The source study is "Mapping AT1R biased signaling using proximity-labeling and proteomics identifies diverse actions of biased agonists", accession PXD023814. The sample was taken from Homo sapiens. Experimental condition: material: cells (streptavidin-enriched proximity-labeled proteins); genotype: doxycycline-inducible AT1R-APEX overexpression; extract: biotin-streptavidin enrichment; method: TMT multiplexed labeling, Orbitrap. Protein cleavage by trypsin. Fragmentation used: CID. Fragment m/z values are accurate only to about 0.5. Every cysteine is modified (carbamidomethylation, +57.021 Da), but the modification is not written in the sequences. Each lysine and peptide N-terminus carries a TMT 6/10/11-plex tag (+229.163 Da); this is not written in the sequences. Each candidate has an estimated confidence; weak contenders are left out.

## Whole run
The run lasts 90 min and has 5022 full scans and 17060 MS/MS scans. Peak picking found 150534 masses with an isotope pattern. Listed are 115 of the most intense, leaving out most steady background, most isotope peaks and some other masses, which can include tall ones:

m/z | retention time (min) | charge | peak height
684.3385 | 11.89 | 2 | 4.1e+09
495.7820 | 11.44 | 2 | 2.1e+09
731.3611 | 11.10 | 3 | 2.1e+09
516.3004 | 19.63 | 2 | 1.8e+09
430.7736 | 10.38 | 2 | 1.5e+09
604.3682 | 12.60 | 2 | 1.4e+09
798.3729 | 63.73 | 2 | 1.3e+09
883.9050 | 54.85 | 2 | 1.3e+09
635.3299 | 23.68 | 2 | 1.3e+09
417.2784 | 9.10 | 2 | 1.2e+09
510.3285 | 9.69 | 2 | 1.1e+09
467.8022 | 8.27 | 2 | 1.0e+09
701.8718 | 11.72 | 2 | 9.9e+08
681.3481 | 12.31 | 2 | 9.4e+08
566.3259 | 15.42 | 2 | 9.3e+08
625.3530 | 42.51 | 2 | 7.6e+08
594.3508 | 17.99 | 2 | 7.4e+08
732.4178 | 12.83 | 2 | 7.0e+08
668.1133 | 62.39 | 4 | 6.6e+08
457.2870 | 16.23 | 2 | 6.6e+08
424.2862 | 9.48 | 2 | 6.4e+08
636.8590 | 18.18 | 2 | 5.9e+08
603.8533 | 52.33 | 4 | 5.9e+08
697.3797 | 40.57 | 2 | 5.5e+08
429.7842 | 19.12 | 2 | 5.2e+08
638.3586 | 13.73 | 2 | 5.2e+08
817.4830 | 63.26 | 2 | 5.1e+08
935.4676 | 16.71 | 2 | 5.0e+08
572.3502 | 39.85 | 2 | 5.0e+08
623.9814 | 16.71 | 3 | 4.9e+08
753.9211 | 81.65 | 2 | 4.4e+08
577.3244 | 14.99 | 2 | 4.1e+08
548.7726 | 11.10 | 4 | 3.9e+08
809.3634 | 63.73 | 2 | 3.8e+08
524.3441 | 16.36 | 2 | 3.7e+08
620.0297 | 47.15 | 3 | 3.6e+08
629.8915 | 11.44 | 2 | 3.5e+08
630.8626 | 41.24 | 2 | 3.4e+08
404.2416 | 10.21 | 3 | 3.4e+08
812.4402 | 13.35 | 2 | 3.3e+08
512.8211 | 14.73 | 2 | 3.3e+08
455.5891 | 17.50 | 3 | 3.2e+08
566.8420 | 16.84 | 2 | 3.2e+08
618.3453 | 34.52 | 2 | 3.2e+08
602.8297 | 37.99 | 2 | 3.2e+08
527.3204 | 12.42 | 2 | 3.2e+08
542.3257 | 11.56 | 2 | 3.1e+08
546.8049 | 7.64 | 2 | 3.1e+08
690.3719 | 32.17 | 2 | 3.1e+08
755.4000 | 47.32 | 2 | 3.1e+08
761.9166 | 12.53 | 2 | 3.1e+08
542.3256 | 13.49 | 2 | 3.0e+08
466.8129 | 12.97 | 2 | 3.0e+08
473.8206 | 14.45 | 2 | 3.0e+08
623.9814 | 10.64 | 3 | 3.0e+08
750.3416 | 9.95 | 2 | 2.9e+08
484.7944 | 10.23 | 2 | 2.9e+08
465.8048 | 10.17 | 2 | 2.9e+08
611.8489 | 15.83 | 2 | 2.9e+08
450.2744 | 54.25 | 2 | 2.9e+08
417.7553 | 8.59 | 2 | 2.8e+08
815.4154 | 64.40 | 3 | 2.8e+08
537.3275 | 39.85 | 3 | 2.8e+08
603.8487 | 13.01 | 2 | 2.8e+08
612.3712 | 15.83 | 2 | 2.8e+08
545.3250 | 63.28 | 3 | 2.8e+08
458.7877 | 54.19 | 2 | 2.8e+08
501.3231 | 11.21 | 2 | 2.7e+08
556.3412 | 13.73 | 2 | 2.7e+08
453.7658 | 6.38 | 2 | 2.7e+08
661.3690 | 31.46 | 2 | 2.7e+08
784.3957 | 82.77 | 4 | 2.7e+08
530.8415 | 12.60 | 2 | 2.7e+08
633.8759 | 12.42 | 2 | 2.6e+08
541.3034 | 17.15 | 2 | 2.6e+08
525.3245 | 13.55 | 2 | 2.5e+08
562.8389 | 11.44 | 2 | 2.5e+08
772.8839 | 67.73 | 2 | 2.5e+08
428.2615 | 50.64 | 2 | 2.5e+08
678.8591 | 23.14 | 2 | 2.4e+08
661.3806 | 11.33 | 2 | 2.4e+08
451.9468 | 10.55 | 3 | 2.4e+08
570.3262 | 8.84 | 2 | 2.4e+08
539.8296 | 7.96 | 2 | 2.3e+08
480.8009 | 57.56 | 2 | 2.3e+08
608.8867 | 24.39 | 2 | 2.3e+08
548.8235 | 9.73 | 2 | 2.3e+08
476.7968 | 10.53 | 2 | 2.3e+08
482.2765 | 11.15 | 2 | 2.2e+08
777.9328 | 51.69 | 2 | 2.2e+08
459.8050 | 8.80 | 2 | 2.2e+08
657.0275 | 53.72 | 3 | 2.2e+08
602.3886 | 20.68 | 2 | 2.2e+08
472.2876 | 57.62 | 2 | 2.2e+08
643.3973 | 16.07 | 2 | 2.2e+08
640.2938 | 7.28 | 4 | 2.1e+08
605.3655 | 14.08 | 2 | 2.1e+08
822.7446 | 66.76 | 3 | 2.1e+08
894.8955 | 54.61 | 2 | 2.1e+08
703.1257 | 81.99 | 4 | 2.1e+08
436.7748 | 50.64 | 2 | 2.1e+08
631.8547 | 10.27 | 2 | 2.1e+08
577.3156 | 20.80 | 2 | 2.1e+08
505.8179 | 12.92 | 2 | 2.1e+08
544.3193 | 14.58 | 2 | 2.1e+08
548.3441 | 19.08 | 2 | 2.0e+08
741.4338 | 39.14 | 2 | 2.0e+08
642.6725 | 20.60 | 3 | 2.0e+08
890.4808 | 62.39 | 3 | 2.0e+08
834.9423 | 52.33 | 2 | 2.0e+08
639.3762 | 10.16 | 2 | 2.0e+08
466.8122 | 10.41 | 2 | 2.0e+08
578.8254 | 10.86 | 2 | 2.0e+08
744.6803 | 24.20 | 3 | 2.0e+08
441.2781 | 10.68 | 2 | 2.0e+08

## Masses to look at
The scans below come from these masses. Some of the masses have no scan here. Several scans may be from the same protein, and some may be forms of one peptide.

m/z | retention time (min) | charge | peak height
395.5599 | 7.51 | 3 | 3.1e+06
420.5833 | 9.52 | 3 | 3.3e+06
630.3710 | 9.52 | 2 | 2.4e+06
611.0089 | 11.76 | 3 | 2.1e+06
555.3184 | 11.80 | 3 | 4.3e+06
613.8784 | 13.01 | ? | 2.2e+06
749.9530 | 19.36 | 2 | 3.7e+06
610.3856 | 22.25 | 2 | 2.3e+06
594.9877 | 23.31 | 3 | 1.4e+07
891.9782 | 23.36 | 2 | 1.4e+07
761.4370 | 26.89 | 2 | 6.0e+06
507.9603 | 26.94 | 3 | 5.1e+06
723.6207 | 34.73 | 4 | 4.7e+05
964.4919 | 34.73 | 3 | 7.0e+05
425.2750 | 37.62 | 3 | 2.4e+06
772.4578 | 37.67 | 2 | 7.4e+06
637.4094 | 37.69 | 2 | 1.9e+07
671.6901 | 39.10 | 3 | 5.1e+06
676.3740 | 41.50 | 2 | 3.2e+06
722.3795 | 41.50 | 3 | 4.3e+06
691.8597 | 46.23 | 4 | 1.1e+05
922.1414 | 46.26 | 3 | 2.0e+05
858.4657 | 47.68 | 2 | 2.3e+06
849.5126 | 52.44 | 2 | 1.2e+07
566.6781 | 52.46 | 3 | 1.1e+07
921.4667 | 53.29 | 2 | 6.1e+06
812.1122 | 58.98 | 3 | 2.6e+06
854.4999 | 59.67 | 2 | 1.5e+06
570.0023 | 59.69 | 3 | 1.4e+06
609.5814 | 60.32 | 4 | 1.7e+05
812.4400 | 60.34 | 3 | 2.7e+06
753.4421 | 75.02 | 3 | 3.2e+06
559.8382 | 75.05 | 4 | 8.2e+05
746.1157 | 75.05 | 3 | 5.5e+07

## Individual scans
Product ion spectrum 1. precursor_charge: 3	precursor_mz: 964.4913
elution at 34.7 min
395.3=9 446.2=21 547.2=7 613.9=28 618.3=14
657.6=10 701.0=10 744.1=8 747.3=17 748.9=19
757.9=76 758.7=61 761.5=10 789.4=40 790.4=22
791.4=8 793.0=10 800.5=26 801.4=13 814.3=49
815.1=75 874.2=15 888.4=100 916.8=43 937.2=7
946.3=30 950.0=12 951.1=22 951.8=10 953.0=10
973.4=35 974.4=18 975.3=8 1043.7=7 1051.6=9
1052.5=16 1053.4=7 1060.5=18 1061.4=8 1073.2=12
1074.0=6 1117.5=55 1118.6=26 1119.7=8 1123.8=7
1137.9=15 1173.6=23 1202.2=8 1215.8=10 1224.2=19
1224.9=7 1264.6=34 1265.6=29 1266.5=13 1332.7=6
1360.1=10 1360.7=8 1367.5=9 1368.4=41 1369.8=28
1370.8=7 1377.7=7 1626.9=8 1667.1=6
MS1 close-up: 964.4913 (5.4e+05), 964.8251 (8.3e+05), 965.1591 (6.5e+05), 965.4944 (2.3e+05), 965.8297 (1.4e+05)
Peak annotations: 446.2 is y4, 547.2 is y5, 618.3 is y6, 747.3 is y7, 973.4 is y9, 1060.5 is y10, 1117.5 is y11, 1264.6 is y12, 1377.7 is y13, 1052.5 is y21^2, 789.4 is b3, 395.3 is b3^2, 613.9 is b8^2, 657.6 is b9^2, 701.0 is b10^2, 757.9 is b11^2, 814.3 is b12^2, 888.4 is b13^2, 916.8 is b14^2, 1073.2 is b17^2, 1137.9 is b18^2, 1173.6 is b19^2, 951.1 is b15-H2O^2, 761.5 is a3, 790.4 is b3+i, 974.4 is y9+i, 1061.4 is y10+i, 1118.6 is y11+i, 1265.6 is y12+i
Best match: AMKPPGGESSNLFGSPEEATPSSR, probability 0.99

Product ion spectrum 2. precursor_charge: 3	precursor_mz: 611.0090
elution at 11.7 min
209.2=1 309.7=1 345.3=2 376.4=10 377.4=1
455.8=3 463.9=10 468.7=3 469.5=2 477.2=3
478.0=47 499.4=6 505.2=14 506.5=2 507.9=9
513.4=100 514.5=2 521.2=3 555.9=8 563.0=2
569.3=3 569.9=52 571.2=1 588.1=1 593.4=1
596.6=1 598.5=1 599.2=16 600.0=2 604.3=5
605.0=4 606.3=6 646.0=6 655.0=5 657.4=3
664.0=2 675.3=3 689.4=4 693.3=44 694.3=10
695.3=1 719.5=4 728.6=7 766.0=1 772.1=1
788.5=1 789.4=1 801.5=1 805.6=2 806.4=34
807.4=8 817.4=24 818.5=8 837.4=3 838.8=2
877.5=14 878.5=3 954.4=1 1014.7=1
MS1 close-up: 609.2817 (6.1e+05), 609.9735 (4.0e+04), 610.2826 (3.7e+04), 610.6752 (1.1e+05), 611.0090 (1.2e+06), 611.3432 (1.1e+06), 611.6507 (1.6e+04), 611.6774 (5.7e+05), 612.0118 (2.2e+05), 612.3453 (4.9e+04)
Peak annotations: 376.4 is y1, 505.2 is y2, 606.3 is y3, 693.3 is y4, 806.4 is y5, 877.5 is y6, 507.9 is y7^2, 521.2 is b3, 689.4 is b5, 817.4 is b6, 954.4 is b7, 478.0 is b7^2, 513.4 is b8^2, 569.9 is b9^2, 664.0 is b11^2, 728.6 is b12^2, 468.7 is b7-H2O^2, 655.0 is b11-H2O^2, 719.5 is b12-H2O^2, 377.4 is y1+i, 694.3 is y4+i, 807.4 is y5+i, 818.5 is b6+i, 878.5 is y6+i
Best match: AYGPAQHAISTEK, probability 0.99

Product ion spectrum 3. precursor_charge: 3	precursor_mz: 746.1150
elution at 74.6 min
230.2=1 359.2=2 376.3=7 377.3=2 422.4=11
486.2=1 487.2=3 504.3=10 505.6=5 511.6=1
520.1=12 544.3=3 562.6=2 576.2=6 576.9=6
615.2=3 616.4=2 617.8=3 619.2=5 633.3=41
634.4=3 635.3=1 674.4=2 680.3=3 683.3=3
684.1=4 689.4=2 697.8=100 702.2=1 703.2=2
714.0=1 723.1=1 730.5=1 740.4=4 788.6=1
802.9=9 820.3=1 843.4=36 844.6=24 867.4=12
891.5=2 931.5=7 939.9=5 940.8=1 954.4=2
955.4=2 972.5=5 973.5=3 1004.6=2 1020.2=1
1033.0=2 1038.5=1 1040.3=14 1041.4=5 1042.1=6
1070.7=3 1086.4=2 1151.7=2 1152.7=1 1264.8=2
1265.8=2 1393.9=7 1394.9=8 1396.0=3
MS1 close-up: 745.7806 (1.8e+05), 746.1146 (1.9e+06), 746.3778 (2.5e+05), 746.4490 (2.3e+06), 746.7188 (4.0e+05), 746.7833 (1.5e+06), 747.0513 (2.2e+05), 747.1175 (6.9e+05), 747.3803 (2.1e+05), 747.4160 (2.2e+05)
Peak annotations: 376.3 is y1, 504.3 is y2, 633.3 is y3, 843.4 is y5, 422.4 is y5^2, 972.5 is y6, 939.9 is y14^2, 520.1 is b7^2, 576.2 is b8^2, 1264.8 is b9, 1393.9 is b10, 697.8 is b10^2, 802.9 is b12^2, 867.4 is b13^2, 740.4 is precursor-H2O^3, 377.3 is y1+i, 634.4 is y3+i, 973.5 is y6+i
Best match: EIRPALELLEPIEQK, probability 0.99

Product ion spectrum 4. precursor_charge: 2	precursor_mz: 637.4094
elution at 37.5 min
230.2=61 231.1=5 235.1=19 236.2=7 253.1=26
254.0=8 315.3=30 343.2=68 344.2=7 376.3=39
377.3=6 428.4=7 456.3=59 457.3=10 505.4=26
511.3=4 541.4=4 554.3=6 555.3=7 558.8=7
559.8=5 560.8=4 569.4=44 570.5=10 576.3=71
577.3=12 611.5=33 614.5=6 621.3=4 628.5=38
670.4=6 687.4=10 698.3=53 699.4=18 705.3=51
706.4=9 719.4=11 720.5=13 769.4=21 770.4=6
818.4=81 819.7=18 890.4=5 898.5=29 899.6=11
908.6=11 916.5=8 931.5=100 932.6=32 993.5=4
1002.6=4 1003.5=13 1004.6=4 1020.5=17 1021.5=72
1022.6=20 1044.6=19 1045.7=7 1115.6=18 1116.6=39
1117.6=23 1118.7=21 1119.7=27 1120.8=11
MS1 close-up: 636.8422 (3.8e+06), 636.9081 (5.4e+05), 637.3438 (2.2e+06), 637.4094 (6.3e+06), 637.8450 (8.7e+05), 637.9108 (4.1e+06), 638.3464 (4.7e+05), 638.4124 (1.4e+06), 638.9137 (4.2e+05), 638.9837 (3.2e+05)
Peak annotations: 376.3 is y1, 505.4 is y2, 576.3 is y3, 705.3 is y4, 818.4 is y5, 931.5 is y6, 343.2 is b1, 456.3 is b2, 569.4 is b3, 698.3 is b4, 769.4 is b5, 898.5 is b6, 687.4 is y4-H2O, 315.3 is a1, 428.4 is a2, 541.4 is a3, 670.4 is a4, 628.5 is precursor-H2O^2, 377.3 is y1+i, 457.3 is b2+i, 570.5 is b3+i, 577.3 is y3+i, 699.4 is b4+i, 706.4 is y4+i, 770.4 is b5+i, 899.6 is b6+i, 932.6 is y6+i
Best match: LLLEAEK, probability 0.75; alternatively IILEAEK, probability 0.20
I/L variants: identical fragment masses.

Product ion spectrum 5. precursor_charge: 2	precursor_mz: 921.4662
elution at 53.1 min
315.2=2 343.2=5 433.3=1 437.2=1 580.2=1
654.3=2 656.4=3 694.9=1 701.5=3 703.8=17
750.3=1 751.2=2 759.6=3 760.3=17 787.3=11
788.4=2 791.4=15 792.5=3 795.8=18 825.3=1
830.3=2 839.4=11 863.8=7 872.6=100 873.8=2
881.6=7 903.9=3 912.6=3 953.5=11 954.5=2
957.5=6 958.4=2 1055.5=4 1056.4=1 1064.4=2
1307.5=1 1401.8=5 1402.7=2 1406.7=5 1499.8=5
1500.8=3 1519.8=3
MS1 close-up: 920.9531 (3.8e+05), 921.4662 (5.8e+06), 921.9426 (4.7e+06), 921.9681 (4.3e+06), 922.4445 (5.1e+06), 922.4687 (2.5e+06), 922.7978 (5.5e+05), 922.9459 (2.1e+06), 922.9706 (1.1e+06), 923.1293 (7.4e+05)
Peak annotations: 433.3 is y2, 791.4 is y5, 1055.5 is y7, 1499.8 is y11, 343.2 is b1, 656.4 is b4, 787.3 is b5, 957.5 is y7-H3PO4, 1401.8 is y11-H3PO4, 701.5 is y11-H3PO4^2, 953.5 is b7-H3PO4, 315.2 is a1, 872.6 is precursor-H3PO4^2, 912.6 is precursor-H2O^2, 788.4 is b5+i, 792.5 is y5+i, 954.5 is b7-H3PO4+i, 1056.4 is y7+i, 1500.8 is y11+i
Best match: IPSEMPS(ph)PNFGK, probability 0.99

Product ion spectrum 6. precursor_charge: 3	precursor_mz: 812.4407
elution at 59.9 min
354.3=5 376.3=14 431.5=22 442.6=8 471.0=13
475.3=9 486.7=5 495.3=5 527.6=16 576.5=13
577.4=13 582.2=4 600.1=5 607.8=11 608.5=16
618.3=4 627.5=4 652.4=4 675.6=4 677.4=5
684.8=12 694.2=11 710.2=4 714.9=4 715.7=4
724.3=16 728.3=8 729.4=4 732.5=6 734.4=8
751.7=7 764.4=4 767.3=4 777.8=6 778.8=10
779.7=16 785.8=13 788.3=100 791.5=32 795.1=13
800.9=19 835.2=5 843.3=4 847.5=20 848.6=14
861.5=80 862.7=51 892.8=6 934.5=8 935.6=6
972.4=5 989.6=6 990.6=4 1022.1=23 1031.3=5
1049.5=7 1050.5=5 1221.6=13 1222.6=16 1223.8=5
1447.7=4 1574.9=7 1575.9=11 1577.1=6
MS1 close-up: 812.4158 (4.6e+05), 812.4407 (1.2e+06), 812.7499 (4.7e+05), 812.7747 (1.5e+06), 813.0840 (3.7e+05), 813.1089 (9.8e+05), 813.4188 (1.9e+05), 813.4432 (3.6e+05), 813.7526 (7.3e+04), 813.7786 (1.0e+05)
Peak annotations: 376.3 is y1, 475.3 is y2, 576.5 is y3, 677.4 is y4, 764.4 is y5, 861.5 is y6, 431.5 is y6^2, 989.6 is y7, 495.3 is y7^2, 607.8 is y9^2, 694.2 is y11^2, 795.1 is y13^2, 734.4 is b4, 847.5 is b5, 934.5 is b6, 1049.5 is b7, 1221.6 is b9, 724.3 is b11^2, 788.3 is b12^2, 627.5 is y10-H2O^2, 684.8 is y11-H2O^2, 785.8 is y13-H2O^2, 714.9 is b11-H2O^2, 778.8 is b12-H2O^2, 848.6 is b5+i, 990.6 is y7+i, 1050.5 is b7+i
Best match: IYDILSDN(deam)GPQQPSTTVK, probability 0.90

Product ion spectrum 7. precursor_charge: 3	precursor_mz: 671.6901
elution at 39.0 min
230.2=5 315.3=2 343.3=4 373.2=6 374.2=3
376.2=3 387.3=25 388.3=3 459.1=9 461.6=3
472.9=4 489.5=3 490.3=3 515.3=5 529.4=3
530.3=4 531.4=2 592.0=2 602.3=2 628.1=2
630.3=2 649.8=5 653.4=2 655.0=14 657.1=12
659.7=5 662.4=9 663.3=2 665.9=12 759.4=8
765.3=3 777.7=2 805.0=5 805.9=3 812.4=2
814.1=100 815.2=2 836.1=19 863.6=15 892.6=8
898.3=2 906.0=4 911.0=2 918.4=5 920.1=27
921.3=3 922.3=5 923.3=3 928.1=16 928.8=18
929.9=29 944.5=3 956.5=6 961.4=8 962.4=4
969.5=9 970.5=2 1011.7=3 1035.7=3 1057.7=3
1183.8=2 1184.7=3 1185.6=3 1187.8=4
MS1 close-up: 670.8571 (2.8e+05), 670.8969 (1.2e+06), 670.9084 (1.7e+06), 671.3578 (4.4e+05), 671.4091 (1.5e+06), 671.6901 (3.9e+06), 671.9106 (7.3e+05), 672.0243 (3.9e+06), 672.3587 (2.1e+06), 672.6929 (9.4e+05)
Peak annotations: 387.3 is y3, 628.1 is y10^2, 836.1 is y14^2, 343.3 is b1, 759.4 is b5, 1035.7 is b7, 814.1 is b12^2, 863.6 is b13^2, 920.1 is b14^2, 315.3 is a1, 530.3 is a3, 665.9 is precursor-H2O^3, 388.3 is y3+i
Best match: ISQSNYIPTQQDVLR with a sodium ion in place of a proton (+21.982 Da) (unlocalised), probability 0.35

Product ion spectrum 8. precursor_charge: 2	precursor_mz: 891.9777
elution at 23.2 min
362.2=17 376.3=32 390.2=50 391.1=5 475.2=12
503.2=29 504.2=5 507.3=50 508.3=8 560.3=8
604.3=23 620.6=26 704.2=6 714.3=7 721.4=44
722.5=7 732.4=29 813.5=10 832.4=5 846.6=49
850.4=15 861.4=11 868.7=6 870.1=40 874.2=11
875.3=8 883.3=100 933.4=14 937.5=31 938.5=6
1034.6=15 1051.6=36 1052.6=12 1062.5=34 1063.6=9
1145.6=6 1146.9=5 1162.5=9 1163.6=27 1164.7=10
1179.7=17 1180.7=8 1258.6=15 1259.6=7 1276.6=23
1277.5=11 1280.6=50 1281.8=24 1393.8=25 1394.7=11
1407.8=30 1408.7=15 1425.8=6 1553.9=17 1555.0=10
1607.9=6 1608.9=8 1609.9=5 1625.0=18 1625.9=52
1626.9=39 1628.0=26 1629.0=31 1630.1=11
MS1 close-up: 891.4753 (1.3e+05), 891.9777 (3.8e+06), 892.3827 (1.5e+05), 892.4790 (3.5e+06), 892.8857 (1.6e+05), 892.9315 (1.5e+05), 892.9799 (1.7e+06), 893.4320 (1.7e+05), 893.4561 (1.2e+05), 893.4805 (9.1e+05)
Peak annotations: 376.3 is y1, 507.3 is y2, 721.4 is y4, 850.4 is y5, 937.5 is y6, 1051.6 is y7, 1179.7 is y8, 1280.6 is y9, 1393.8 is y10, 390.2 is b1, 503.2 is b2, 604.3 is b3, 732.4 is b4, 933.4 is b6, 1062.5 is b7, 1163.6 is b8, 1276.6 is b9, 1407.8 is b10, 832.4 is y5-H2O, 1162.5 is y8-NH3, 714.3 is b4-H2O, 1145.6 is b8-H2O, 1258.6 is b9-H2O, 362.2 is a1, 475.2 is a2, 883.3 is precursor-H2O^2, 391.1 is b1+i, 504.2 is b2+i, 508.3 is y2+i, 722.5 is y4+i, 938.5 is y6+i, 1052.6 is y7+i, 1063.6 is b7+i, 1164.7 is b8+i, 1180.7 is y8+i, 1277.5 is b9+i, 1281.8 is y9+i, 1394.7 is y10+i, 1408.7 is b10+i
Best match: CITQNSETIMK, probability 0.99

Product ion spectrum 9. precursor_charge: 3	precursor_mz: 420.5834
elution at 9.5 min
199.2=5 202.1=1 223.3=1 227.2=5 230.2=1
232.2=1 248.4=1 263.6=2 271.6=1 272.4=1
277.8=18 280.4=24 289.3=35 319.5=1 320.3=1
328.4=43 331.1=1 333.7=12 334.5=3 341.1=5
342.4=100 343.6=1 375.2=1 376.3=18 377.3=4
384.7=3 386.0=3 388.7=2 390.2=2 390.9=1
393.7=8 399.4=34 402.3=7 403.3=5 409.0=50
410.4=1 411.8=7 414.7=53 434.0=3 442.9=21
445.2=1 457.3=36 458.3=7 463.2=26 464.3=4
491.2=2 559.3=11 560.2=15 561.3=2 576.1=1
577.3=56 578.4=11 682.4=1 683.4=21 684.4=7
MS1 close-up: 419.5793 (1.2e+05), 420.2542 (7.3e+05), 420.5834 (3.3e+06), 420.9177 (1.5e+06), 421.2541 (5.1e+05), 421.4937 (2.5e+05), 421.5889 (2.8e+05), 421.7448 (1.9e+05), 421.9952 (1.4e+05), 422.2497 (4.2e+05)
Peak annotations: 376.3 is y1, 463.2 is y2, 577.3 is y3, 289.3 is y3^2, 402.3 is y5^2, 457.3 is b2, 277.8 is b3^2, 683.4 is b4, 342.4 is b4^2, 399.4 is b5^2, 442.9 is b6^2, 559.3 is y3-H2O, 560.2 is y3-NH3, 393.7 is y5-NH3^2 or y5-H2O^2, 414.7 is precursor-H2O^3, 377.3 is y1+i, 458.3 is b2+i, 464.3 is y2+i, 561.3 is y3-NH3+i, 578.4 is y3+i, 684.4 is b4+i
Best match: INPENSK, probability 0.99

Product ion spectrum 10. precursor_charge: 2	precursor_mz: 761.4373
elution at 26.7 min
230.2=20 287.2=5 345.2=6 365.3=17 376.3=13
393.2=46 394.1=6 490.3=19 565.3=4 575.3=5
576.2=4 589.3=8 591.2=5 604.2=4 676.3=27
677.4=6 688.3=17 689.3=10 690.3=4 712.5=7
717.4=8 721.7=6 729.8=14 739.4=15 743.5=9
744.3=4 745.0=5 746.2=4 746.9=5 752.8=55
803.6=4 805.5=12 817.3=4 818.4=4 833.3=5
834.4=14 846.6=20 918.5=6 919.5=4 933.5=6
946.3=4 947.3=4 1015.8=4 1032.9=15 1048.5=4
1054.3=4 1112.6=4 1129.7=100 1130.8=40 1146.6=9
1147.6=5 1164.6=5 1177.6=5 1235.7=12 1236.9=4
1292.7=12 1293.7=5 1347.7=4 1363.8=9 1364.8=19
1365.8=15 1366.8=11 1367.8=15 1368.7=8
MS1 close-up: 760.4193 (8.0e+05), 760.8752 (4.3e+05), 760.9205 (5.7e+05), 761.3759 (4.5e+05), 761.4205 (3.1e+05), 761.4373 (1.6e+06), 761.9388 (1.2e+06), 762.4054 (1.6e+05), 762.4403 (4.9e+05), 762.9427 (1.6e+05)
Peak annotations: 376.3 is y1, 589.3 is y3, 676.3 is y4, 805.5 is y5, 918.5 is y6, 1129.7 is y8, 565.3 is y8^2, 393.2 is b1, 604.2 is b3, 717.4 is b4, 933.5 is b6, 1146.6 is b8, 1112.6 is y8-NH3, 365.3 is a1, 490.3 is b2 or y2, 752.8 is precursor-H2O^2, 394.1 is b1+i, 677.4 is y4+i, 919.5 is y6+i, 1130.8 is y8+i, 1147.6 is b8+i
Best match: YPNLESVNK, probability 0.99

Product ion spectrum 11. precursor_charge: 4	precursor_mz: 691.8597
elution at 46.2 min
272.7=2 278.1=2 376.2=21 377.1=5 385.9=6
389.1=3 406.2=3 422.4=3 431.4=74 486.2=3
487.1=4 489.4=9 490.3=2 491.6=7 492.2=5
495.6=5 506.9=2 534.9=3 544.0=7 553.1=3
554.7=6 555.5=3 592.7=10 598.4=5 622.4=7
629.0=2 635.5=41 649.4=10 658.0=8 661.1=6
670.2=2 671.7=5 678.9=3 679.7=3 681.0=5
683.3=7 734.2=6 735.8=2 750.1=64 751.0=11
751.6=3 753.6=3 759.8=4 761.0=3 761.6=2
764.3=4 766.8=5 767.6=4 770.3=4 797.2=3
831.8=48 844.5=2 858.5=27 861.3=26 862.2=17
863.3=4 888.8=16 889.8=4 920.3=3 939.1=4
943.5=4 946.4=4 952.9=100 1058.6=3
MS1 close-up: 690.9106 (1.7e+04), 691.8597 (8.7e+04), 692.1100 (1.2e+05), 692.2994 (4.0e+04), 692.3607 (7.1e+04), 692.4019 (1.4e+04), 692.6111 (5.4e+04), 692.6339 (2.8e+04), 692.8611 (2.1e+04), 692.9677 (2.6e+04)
Peak annotations: 376.2 is y1, 489.4 is y2, 649.4 is y3, 764.3 is y4, 861.3 is y5, 431.4 is y5^2, 487.1 is b3, 622.4 is b10^2, 750.1 is b13^2, 831.8 is b14^2, 888.8 is b15^2, 952.9 is b16^2, 1058.6 is b18^2, 377.1 is y1+i, 490.3 is y2+i, 862.2 is y5+i
Best match: AADGNTALHYAALYNQPDCLK, probability 0.99

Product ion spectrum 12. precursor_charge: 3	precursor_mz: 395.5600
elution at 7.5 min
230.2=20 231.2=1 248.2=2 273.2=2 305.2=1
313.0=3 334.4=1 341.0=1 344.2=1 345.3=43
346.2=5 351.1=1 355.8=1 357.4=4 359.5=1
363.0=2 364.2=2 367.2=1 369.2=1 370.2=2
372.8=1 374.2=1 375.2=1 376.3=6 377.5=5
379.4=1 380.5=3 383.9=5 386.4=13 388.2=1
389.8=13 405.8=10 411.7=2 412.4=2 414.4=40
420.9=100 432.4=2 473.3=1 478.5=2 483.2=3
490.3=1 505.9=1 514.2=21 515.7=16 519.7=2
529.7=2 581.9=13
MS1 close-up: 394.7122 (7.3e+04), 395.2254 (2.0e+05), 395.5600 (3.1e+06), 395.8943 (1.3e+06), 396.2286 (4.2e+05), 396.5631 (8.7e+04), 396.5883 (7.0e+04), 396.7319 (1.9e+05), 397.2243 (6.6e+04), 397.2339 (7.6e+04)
Peak annotations: 345.3 is y3 or b1, 420.9 is y8^2 or b6^2, 389.8 is precursor-H2O^3
Best match: DLGPPMVAR, probability 0.60

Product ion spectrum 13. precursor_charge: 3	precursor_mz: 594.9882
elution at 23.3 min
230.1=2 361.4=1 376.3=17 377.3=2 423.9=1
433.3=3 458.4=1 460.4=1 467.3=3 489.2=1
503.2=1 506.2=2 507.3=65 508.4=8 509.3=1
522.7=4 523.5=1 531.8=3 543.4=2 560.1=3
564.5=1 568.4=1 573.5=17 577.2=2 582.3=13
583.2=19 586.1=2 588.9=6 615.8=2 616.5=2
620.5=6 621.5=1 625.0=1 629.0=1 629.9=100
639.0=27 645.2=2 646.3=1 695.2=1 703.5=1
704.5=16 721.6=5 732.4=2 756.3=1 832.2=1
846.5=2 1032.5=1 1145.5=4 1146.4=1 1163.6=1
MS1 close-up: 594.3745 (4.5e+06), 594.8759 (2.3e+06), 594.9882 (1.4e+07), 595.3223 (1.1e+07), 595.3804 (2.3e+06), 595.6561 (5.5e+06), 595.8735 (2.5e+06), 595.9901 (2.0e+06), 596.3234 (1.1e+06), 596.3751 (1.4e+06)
Same neutral mass as scan 8, in a different charge state and at about the same time. Recurring here: scan 8's y1, y2 and y4.
Peak annotations: 376.3 is y1, 507.3 is y2, 620.5 is y3, 721.6 is y4, 846.5 is b5, 467.3 is b6^2, 531.8 is b7^2, 582.3 is b8^2, 639.0 is b9^2, 522.7 is b7-H2O^2, 1145.5 is b8-H2O, 573.5 is b8-H2O^2, 629.9 is b9-H2O^2, 704.5 is b10^2 or y4-NH3, 377.3 is y1+i, 508.4 is y2+i, 621.5 is y3+i, 1146.4 is b8-H2O+i
Best match: CITQNSETIMK, probability 0.99

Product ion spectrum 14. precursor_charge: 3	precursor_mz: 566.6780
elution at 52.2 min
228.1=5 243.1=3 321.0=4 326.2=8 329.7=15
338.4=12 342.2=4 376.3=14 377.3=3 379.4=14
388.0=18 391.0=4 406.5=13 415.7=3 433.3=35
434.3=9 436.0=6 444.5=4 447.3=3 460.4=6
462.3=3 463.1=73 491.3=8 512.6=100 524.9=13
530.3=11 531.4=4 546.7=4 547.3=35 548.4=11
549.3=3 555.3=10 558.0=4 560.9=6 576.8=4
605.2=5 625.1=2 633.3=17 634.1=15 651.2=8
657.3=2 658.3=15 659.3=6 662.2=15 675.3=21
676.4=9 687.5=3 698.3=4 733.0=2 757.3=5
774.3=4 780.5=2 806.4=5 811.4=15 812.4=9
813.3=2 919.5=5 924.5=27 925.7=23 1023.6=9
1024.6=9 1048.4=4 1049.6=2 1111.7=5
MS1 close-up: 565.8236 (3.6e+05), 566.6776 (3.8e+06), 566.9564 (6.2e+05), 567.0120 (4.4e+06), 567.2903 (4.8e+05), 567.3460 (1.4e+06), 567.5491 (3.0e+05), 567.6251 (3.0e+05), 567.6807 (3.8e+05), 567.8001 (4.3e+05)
Peak annotations: 376.3 is y1, 433.3 is y2, 547.3 is y3, 675.3 is y4, 338.4 is y4^2, 388.0 is y5^2, 444.5 is y6^2, 698.3 is b4, 811.4 is b5, 406.5 is b5^2, 924.5 is b6, 463.1 is b6^2, 1023.6 is b7, 512.6 is b7^2, 633.3 is b9^2, 662.2 is b10^2, 530.3 is y3-NH3, 658.3 is y4-NH3, 1111.7 is y8-H2O, 377.3 is y1+i, 434.3 is y2+i, 531.4 is y3-NH3+i, 548.4 is y3+i, 659.3 is y4-NH3+i, 676.4 is y4+i, 812.4 is b5+i
Best match: PIEEIIVQNGK, probability 0.99

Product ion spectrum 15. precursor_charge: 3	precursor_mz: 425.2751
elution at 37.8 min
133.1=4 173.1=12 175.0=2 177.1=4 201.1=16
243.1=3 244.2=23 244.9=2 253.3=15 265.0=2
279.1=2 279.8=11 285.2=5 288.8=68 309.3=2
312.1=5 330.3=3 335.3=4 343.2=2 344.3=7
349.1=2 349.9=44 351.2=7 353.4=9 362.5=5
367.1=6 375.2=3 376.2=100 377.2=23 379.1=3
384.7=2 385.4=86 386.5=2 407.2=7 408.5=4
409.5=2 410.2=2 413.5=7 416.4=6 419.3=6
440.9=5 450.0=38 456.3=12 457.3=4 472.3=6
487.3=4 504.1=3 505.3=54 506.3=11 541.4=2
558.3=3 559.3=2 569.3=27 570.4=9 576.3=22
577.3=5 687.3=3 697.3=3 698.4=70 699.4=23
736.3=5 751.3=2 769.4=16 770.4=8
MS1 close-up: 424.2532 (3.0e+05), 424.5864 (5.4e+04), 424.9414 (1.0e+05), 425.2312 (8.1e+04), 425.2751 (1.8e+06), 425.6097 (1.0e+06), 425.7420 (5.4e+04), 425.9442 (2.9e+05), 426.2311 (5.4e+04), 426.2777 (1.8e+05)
Peak annotations: 376.2 is y1, 505.3 is y2, 253.3 is y2^2, 576.3 is y3, 288.8 is y3^2, 353.4 is y4^2, 343.2 is b1, 456.3 is b2, 569.3 is b3, 698.4 is b4, 349.9 is b4^2, 769.4 is b5, 385.4 is b5^2, 450.0 is b6^2, 487.3 is y2-H2O, 558.3 is y3-H2O, 687.3 is y4-H2O, 377.2 is y1+i, 457.3 is b2+i, 506.3 is y2+i, 570.4 is b3+i, 577.3 is y3+i, 699.4 is b4+i, 770.4 is b5+i
Best match: LLLEAEK, probability 0.75; alternatively IILEAEK, probability 0.20
I/L variants: identical fragment masses.

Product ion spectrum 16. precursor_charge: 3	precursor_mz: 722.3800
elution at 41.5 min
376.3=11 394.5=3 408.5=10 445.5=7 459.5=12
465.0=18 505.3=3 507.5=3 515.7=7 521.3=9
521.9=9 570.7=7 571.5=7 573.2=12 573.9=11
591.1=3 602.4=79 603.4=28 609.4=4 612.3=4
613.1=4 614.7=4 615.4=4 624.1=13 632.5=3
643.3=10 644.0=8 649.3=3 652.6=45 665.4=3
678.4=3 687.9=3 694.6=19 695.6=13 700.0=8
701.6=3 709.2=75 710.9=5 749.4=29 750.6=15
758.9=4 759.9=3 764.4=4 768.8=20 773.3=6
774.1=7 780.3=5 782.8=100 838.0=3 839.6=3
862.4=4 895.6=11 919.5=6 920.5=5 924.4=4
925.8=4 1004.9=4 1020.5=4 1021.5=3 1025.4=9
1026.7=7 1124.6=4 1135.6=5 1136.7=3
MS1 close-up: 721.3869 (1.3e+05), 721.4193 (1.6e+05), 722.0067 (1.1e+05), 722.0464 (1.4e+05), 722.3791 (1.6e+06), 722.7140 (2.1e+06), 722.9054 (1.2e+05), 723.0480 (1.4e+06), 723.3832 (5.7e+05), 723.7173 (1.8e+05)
Peak annotations: 376.3 is y1, 505.3 is y2, 602.4 is y3, 749.4 is y4, 919.5 is y6, 1020.5 is y7, 1135.6 is y8, 665.4 is b4, 780.3 is b5, 459.5 is b6^2, 515.7 is b7^2, 573.2 is b8^2, 624.1 is b9^2, 652.6 is b10^2, 709.2 is b11^2, 782.8 is b12^2, 895.6 is b14^2, 643.3 is b10-H2O^2, 700.0 is b11-H2O^2, 603.4 is y3+i, 920.5 is y6+i, 1021.5 is y7+i, 1136.7 is y8+i
Best match: SYGQDHLDTGLFPEK, probability 0.99

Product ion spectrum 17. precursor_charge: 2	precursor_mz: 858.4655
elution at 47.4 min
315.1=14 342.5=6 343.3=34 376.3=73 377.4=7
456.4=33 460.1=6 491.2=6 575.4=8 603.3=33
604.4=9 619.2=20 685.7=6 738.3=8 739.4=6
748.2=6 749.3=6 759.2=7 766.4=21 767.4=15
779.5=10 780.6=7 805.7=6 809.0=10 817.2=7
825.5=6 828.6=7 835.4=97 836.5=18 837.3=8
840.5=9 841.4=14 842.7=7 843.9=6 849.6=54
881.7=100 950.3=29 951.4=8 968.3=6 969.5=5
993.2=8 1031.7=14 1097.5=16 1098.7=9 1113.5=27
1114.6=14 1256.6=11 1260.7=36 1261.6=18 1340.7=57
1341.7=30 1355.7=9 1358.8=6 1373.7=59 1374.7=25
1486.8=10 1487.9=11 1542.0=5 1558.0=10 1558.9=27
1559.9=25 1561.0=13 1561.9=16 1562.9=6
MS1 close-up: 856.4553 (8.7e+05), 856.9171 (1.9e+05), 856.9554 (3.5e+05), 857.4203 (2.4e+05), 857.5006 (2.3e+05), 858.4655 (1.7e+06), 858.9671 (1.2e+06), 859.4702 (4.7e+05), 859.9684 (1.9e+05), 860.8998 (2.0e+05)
Peak annotations: 376.3 is y1, 491.2 is y2, 619.2 is y3, 835.4 is y5, 950.3 is y6, 1113.5 is y7, 1260.7 is y8, 1373.7 is y9, 343.3 is b1, 456.4 is b2, 603.3 is b3, 766.4 is b4, 881.7 is b5, 968.3 is b6, 1097.5 is b7, 1340.7 is b9, 1355.7 is y9-H2O, 315.1 is a1, 575.4 is a3, 738.3 is a4, 849.6 is precursor-H2O^2, 377.4 is y1+i, 604.4 is b3+i, 836.5 is y5+i, 951.4 is y6+i, 1098.7 is b7+i, 1114.6 is y7+i, 1261.6 is y8+i, 1341.7 is b9+i, 1374.7 is y9+i
Best match: ILFYDSEQDK, probability 0.99

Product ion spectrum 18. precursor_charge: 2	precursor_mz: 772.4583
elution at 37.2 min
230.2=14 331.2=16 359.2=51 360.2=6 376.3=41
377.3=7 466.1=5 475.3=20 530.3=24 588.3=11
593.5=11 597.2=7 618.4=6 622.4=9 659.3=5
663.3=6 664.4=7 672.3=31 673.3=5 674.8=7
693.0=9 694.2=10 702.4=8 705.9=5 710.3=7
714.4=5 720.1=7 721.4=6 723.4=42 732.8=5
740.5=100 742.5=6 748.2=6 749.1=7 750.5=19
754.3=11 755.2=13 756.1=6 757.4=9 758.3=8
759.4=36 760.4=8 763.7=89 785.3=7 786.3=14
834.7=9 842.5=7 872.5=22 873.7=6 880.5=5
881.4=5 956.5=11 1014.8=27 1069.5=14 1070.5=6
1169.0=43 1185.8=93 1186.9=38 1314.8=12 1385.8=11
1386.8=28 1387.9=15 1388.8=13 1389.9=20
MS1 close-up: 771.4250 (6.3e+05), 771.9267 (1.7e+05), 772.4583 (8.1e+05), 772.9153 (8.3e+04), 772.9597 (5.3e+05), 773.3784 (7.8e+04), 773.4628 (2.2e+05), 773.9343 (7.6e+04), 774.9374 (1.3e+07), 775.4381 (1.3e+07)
Peak annotations: 376.3 is y1, 475.3 is y2, 588.3 is y3, 702.4 is y4, 759.4 is y5, 872.5 is y6, 1185.8 is y9, 593.5 is y9^2, 359.2 is b1, 672.3 is b4, 785.3 is b5, 842.5 is b6, 956.5 is b7, 1069.5 is b8, 742.5 is y5-NH3, 331.2 is a1, 757.4 is a5, 763.7 is precursor-H2O^2, 360.2 is b1+i, 377.3 is y1+i, 673.3 is b4+i, 760.4 is y5+i, 873.7 is y6+i, 1070.5 is b8+i, 1186.9 is y9+i
Best match: EPSEIGNLVK, probability 0.99

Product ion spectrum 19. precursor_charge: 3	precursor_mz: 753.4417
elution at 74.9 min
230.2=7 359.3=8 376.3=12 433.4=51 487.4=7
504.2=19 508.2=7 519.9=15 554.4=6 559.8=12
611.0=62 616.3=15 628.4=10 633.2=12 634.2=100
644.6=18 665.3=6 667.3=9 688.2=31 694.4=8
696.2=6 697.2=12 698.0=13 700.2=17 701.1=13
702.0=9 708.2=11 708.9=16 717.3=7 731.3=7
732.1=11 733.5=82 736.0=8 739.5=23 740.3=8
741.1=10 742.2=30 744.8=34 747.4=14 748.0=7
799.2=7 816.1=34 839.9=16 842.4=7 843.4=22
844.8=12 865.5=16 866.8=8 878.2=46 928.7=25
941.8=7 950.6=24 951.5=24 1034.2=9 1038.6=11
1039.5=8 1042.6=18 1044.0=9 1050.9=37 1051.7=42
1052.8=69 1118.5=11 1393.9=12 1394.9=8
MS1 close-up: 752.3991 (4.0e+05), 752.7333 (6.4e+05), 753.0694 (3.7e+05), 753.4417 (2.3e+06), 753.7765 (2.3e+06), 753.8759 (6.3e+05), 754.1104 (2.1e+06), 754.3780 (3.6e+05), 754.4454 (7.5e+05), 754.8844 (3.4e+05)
Compared with scan 3, the neutral mass is about 21.98 Da heavier. Shared peaks include scan 3's b7^2, b10, y1 and y2. Moved by the same mass, divided by the ion's charge: scan 3's b13^2 to 878.2, y5 to 865.5, y5^2 to 433.4, y14^2 to 950.6.
Peak annotations: 376.3 is y1, 504.2 is y2, 865.5 is y5, 433.4 is y5^2, 554.4 is y7^2, 611.0 is y8^2, 732.1 is y10^2, 816.1 is y12^2, 950.6 is y14^2, 634.2 is y14^3, 628.4 is b3, 1038.6 is b7, 519.9 is b7^2, 633.2 is b9^2, 1393.9 is b10, 878.2 is b13^2, 487.4 is y2-NH3, 359.3 is b1 or y1-NH3, 747.4 is precursor-H2O^3, 1039.5 is b7+i, 1394.9 is b10+i
Best match: EIRPALELLEPIEQK plus a sodium ion in place of a proton (+21.982 Da), site not determined, probability 0.90

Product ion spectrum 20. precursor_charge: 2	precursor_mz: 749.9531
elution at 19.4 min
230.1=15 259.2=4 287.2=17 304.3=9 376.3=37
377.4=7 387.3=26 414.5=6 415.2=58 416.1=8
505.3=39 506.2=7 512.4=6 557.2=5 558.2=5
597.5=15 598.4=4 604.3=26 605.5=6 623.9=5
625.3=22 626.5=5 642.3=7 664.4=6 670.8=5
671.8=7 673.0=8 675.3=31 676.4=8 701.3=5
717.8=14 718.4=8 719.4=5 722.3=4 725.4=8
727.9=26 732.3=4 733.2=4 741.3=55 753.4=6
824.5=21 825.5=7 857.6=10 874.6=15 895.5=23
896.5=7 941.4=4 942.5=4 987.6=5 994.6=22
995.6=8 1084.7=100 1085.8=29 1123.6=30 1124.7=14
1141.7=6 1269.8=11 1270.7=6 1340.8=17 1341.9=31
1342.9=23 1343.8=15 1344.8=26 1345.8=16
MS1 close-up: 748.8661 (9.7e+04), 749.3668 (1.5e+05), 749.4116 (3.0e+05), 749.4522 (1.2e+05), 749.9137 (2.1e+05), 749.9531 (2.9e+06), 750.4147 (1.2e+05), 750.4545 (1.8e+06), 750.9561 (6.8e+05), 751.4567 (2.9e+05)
Peak annotations: 376.3 is y1, 505.3 is y2, 604.3 is y3, 675.3 is y4, 874.6 is y6, 987.6 is y7, 1084.7 is y8, 287.2 is b1, 415.2 is b2, 512.4 is b3, 625.3 is b4, 753.4 is b5, 824.5 is b6, 895.5 is b7, 994.6 is b8, 1123.6 is b9, 259.2 is a1, 387.3 is a2, 725.4 is a5, 741.3 is precursor-H2O^2, 377.4 is y1+i, 416.1 is b2+i, 506.2 is y2+i, 605.5 is y3+i, 626.5 is b4+i, 676.4 is y4+i, 825.5 is b6+i, 896.5 is b7+i, 995.6 is b8+i, 1085.8 is y8+i, 1124.7 is b9+i
Best match: GQPLQAAVEK, probability 0.99

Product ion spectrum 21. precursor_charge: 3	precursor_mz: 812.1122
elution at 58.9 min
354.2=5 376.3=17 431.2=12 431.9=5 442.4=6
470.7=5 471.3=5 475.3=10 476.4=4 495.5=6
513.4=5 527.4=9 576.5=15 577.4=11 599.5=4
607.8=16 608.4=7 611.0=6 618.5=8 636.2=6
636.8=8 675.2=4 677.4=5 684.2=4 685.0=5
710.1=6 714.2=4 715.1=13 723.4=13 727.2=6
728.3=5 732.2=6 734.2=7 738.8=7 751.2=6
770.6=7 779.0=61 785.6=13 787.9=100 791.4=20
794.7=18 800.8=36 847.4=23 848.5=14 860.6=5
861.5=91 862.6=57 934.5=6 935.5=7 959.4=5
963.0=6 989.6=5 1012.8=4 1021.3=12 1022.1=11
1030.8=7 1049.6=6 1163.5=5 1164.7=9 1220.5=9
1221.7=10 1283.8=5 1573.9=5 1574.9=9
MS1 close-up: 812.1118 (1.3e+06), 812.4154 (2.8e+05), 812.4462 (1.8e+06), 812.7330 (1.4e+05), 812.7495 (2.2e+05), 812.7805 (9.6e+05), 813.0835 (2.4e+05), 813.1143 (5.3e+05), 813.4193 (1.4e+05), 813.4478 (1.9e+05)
Against scan 6, this peptide measures about 0.99 Da lighter. The peaks in common include that scan's y2, y3, y4, y6, y6^2, y7, y9^2 and y13^2.
Peak annotations: 376.3 is y1, 475.3 is y2, 576.5 is y3, 677.4 is y4, 861.5 is y6, 431.2 is y6^2, 989.6 is y7, 607.8 is y9^2, 636.8 is y10^2, 794.7 is y13^2, 847.4 is b5, 934.5 is b6, 1049.6 is b7, 1163.5 is b8, 1220.5 is b9, 611.0 is b9^2, 723.4 is b11^2, 476.4 is y2+i, 848.5 is b5+i, 862.6 is y6+i
Best match: IYDILSDNGPQQPSTTVK, probability 0.99

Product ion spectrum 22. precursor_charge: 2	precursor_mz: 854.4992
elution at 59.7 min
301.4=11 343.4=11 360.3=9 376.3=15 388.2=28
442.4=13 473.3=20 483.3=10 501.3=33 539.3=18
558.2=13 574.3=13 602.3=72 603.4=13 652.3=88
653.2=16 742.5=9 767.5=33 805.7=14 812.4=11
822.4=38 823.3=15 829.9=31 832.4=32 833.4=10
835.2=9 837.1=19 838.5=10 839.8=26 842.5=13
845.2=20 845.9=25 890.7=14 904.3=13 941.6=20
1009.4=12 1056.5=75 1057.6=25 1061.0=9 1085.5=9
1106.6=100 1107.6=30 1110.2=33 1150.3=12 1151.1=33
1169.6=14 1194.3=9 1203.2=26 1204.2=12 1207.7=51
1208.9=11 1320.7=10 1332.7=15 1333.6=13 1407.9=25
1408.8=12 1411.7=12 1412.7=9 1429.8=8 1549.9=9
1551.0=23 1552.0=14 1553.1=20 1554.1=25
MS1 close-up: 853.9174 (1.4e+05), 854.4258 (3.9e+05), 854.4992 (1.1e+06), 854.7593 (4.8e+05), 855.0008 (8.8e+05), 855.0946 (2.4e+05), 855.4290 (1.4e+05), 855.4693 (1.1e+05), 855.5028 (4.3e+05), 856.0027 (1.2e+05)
Peak annotations: 376.3 is y1, 539.3 is y2, 652.3 is y3, 767.5 is y4, 1106.6 is y7, 1207.7 is y8, 1320.7 is y9, 1407.9 is y10, 301.4 is b1, 388.2 is b2, 501.3 is b3, 602.3 is b4, 941.6 is b7, 1056.5 is b8, 1169.6 is b9, 1332.7 is b10, 483.3 is b3-H2O, 360.3 is a2, 473.3 is a3, 574.3 is a4, 603.4 is b4+i, 653.2 is y3+i, 1057.6 is b8+i, 1107.6 is y7+i, 1208.9 is y8+i, 1333.6 is b10+i, 1408.8 is y10+i
Best match: ASITPLEDLYK, probability 0.99

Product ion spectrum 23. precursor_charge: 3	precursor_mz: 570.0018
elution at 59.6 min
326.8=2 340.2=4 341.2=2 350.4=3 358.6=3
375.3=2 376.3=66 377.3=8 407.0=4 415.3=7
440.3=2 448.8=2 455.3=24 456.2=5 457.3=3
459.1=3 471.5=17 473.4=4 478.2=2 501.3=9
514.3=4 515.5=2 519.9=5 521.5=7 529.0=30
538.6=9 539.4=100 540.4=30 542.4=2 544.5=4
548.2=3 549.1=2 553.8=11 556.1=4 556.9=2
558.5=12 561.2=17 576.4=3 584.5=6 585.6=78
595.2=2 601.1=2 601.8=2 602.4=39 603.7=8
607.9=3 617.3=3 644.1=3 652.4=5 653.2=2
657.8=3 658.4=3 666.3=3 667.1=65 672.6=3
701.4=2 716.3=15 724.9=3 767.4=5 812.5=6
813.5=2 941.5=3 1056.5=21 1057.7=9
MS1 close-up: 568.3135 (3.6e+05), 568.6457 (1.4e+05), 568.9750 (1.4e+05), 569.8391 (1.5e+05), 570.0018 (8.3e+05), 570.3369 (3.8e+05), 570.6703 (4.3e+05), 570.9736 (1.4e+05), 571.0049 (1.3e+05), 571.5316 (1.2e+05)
Same neutral mass as scan 22, at another charge and at about the same time. Shared peaks include scan 22's b3, b4, b7, b8, y1, y2 and y4.
Peak annotations: 376.3 is y1, 539.4 is y2, 767.4 is y4, 448.8 is y5^2, 553.8 is y7^2, 501.3 is b3, 602.4 is b4, 812.5 is b6, 941.5 is b7, 471.5 is b7^2, 1056.5 is b8, 529.0 is b8^2, 585.6 is b9^2, 667.1 is b10^2, 473.4 is a3, 377.3 is y1+i, 540.4 is y2+i, 813.5 is b6+i, 1057.7 is b8+i
Best match: ASITPLEDLYK, probability 0.99

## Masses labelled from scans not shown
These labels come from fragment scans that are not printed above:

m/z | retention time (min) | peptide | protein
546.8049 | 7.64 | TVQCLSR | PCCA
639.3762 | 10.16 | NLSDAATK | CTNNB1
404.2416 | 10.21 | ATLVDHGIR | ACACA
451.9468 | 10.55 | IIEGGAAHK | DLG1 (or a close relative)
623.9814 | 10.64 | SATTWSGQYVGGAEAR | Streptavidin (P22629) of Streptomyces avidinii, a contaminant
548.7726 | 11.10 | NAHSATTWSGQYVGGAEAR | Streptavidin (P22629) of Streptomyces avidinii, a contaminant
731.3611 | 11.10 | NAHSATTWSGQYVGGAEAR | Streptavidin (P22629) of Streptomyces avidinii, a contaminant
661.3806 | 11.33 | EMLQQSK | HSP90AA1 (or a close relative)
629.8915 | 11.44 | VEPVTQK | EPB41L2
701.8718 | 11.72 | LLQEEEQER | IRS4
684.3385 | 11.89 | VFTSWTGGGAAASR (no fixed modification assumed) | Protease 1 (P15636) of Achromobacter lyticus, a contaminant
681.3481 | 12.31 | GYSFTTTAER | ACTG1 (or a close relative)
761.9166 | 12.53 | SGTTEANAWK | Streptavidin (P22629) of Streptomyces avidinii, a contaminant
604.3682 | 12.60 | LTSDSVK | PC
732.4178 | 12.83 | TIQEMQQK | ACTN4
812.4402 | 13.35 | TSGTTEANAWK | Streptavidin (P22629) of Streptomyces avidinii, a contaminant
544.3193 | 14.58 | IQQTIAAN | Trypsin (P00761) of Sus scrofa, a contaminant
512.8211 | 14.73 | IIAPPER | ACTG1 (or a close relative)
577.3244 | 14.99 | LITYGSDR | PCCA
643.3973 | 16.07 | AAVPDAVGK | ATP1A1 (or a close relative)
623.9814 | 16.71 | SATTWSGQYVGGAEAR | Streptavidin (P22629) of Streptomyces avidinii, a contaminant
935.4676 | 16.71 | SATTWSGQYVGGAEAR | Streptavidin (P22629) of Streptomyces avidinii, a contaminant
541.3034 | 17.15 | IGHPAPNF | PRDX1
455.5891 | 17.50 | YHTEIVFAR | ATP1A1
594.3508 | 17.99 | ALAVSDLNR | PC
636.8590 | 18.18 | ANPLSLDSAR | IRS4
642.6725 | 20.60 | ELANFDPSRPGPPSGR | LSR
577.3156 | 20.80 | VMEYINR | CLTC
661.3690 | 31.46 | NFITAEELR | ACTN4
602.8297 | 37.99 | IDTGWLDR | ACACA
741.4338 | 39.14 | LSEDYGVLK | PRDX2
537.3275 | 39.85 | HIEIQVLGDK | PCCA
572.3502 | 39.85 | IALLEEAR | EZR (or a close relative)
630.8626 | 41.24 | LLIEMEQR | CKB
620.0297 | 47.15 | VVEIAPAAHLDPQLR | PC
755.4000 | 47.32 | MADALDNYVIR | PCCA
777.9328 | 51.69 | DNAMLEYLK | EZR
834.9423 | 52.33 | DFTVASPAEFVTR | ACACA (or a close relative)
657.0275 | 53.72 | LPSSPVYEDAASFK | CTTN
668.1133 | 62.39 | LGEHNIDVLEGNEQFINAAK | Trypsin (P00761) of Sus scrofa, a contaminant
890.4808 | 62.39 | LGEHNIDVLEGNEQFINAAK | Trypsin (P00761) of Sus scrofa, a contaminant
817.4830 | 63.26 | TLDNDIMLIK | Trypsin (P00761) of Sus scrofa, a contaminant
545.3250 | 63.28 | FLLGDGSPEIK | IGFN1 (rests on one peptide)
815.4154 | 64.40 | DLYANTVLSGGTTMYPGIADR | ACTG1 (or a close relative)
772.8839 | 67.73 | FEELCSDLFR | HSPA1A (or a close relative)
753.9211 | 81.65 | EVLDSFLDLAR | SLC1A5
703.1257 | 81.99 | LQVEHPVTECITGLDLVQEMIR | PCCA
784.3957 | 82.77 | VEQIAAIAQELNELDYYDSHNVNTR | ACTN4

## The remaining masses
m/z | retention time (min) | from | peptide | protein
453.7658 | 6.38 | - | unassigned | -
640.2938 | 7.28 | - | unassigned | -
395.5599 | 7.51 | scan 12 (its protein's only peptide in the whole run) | DLGPPMVAR (uncertain) | DDR1, if the peptide is right (rests on one peptide)
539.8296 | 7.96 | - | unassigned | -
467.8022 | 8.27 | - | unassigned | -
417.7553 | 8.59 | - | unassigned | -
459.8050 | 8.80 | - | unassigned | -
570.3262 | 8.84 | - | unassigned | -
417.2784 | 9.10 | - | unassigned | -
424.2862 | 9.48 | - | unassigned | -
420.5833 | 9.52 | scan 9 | INPENSK | NUDC
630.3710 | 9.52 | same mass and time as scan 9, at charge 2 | INPENSK | NUDC
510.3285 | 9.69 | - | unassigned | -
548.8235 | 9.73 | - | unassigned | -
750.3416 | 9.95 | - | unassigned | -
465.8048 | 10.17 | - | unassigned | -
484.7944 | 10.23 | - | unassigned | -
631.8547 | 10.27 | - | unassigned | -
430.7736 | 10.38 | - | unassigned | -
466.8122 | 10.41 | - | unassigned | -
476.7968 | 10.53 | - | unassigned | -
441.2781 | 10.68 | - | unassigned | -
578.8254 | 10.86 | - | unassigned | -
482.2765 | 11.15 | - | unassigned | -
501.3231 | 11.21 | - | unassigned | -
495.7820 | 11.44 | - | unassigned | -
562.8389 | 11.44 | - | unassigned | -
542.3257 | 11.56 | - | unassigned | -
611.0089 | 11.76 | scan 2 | AYGPAQHAISTEK | PHPT1
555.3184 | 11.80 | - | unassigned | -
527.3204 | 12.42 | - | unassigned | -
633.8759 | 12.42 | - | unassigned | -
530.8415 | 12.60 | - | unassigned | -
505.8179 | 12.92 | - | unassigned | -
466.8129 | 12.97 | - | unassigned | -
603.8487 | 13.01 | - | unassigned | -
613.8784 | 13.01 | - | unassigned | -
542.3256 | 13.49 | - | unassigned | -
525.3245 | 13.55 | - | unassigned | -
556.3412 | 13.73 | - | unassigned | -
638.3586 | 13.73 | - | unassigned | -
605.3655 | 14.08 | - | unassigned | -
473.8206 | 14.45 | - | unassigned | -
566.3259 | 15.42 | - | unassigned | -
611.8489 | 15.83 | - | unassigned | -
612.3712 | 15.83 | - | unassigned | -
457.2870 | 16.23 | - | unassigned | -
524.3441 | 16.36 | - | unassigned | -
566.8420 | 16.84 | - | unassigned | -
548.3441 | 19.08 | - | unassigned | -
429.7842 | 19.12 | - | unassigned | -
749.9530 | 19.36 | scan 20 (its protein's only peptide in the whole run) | GQPLQAAVEK | ERICH5 (rests on one peptide)
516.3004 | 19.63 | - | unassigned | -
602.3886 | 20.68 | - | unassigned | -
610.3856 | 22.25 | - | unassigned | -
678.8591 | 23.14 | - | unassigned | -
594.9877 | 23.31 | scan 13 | CITQNSETIMK | SLC6A15
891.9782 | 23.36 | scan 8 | CITQNSETIMK | SLC6A15
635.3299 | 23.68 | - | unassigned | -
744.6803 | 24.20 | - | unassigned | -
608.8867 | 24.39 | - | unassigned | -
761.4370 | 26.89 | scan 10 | YPNLESVNK | ERBIN
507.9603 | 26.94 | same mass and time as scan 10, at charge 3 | YPNLESVNK | ERBIN
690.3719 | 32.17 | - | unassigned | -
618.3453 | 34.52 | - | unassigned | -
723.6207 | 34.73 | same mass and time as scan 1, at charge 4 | AMKPPGGESSNLFGSPEEATPSSR | JPT2
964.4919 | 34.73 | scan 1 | AMKPPGGESSNLFGSPEEATPSSR | JPT2
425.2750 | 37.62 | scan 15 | LLLEAEK (I or L uncertain) | ROCK2 (or a close relative)
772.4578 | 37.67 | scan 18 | EPSEIGNLVK | MACF1
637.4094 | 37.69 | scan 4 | LLLEAEK (I or L uncertain) | ROCK2 (or a close relative)
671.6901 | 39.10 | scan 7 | ISQSNYIPTQQDVLR with a sodium ion in place of a proton (+21.982 Da) (unlocalised) (only a guess) | GNAI3, if the peptide is right
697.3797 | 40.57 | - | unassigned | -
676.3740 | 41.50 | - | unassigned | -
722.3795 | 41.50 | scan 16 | SYGQDHLDTGLFPEK | SLC5A6
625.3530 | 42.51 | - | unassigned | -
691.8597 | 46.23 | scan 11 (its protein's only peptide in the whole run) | AADGNTALHYAALYNQPDCLK | ASAP3 (rests on one peptide)
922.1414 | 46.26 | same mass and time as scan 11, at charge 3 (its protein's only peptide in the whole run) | AADGNTALHYAALYNQPDCLK | ASAP3 (rests on one peptide)
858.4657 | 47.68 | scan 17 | ILFYDSEQDK | ROCK2
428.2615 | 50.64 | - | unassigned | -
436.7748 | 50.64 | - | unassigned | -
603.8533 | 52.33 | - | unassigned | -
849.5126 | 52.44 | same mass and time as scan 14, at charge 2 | PIEEIIVQNGK | GDI2
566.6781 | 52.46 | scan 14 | PIEEIIVQNGK | GDI2
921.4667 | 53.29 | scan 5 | IPSEMPS(ph)PNFGK | SLC6A15
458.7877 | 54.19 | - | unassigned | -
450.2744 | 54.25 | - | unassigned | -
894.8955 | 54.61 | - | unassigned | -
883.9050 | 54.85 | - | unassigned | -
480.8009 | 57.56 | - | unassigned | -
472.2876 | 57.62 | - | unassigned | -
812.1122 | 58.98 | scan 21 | IYDILSDNGPQQPSTTVK | ERBIN
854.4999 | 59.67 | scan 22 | ASITPLEDLYK | GDI2
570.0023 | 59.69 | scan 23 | ASITPLEDLYK | GDI2
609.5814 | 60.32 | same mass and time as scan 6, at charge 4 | IYDILSDN(deam)GPQQPSTTVK | ERBIN
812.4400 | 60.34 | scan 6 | IYDILSDN(deam)GPQQPSTTVK | ERBIN
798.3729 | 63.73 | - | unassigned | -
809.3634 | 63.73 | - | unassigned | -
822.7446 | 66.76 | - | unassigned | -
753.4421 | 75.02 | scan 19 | EIRPALELLEPIEQK with a sodium ion in place of a proton (+21.982 Da) (unlocalised) | GDI2
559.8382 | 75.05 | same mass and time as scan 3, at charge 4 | EIRPALELLEPIEQK | GDI2
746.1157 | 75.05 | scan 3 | EIRPALELLEPIEQK | GDI2

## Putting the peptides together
- Scans 3, 14, 19, 22 and 23: 3 peptides of Rab GDP dissociation inhibitor beta (GDI2, P50395). These scans cover residues 44-54, 254-264 and 365-379 of its 445 residues.
- Scans 4, 15 and 17: 2 peptides of Rho-associated protein kinase 2 (ROCK2, O75116). These scans cover residues 753-759 and 1182-1191 of its 1388 residues. 1 of the peptides could also come from a close relative.
- Scans 5, 8 and 13: 2 peptides of Sodium-dependent neutral amino acid transporter B(0)AT2 (SLC6A15, Q9H2J7). These scans cover residues 367-377 and 681-692 of its 730 residues.
- Scans 6, 10 and 21: 2 peptides of Erbin (ERBIN, Q96RT1). These scans cover residues 813-821 and 883-900 of its 1412 residues.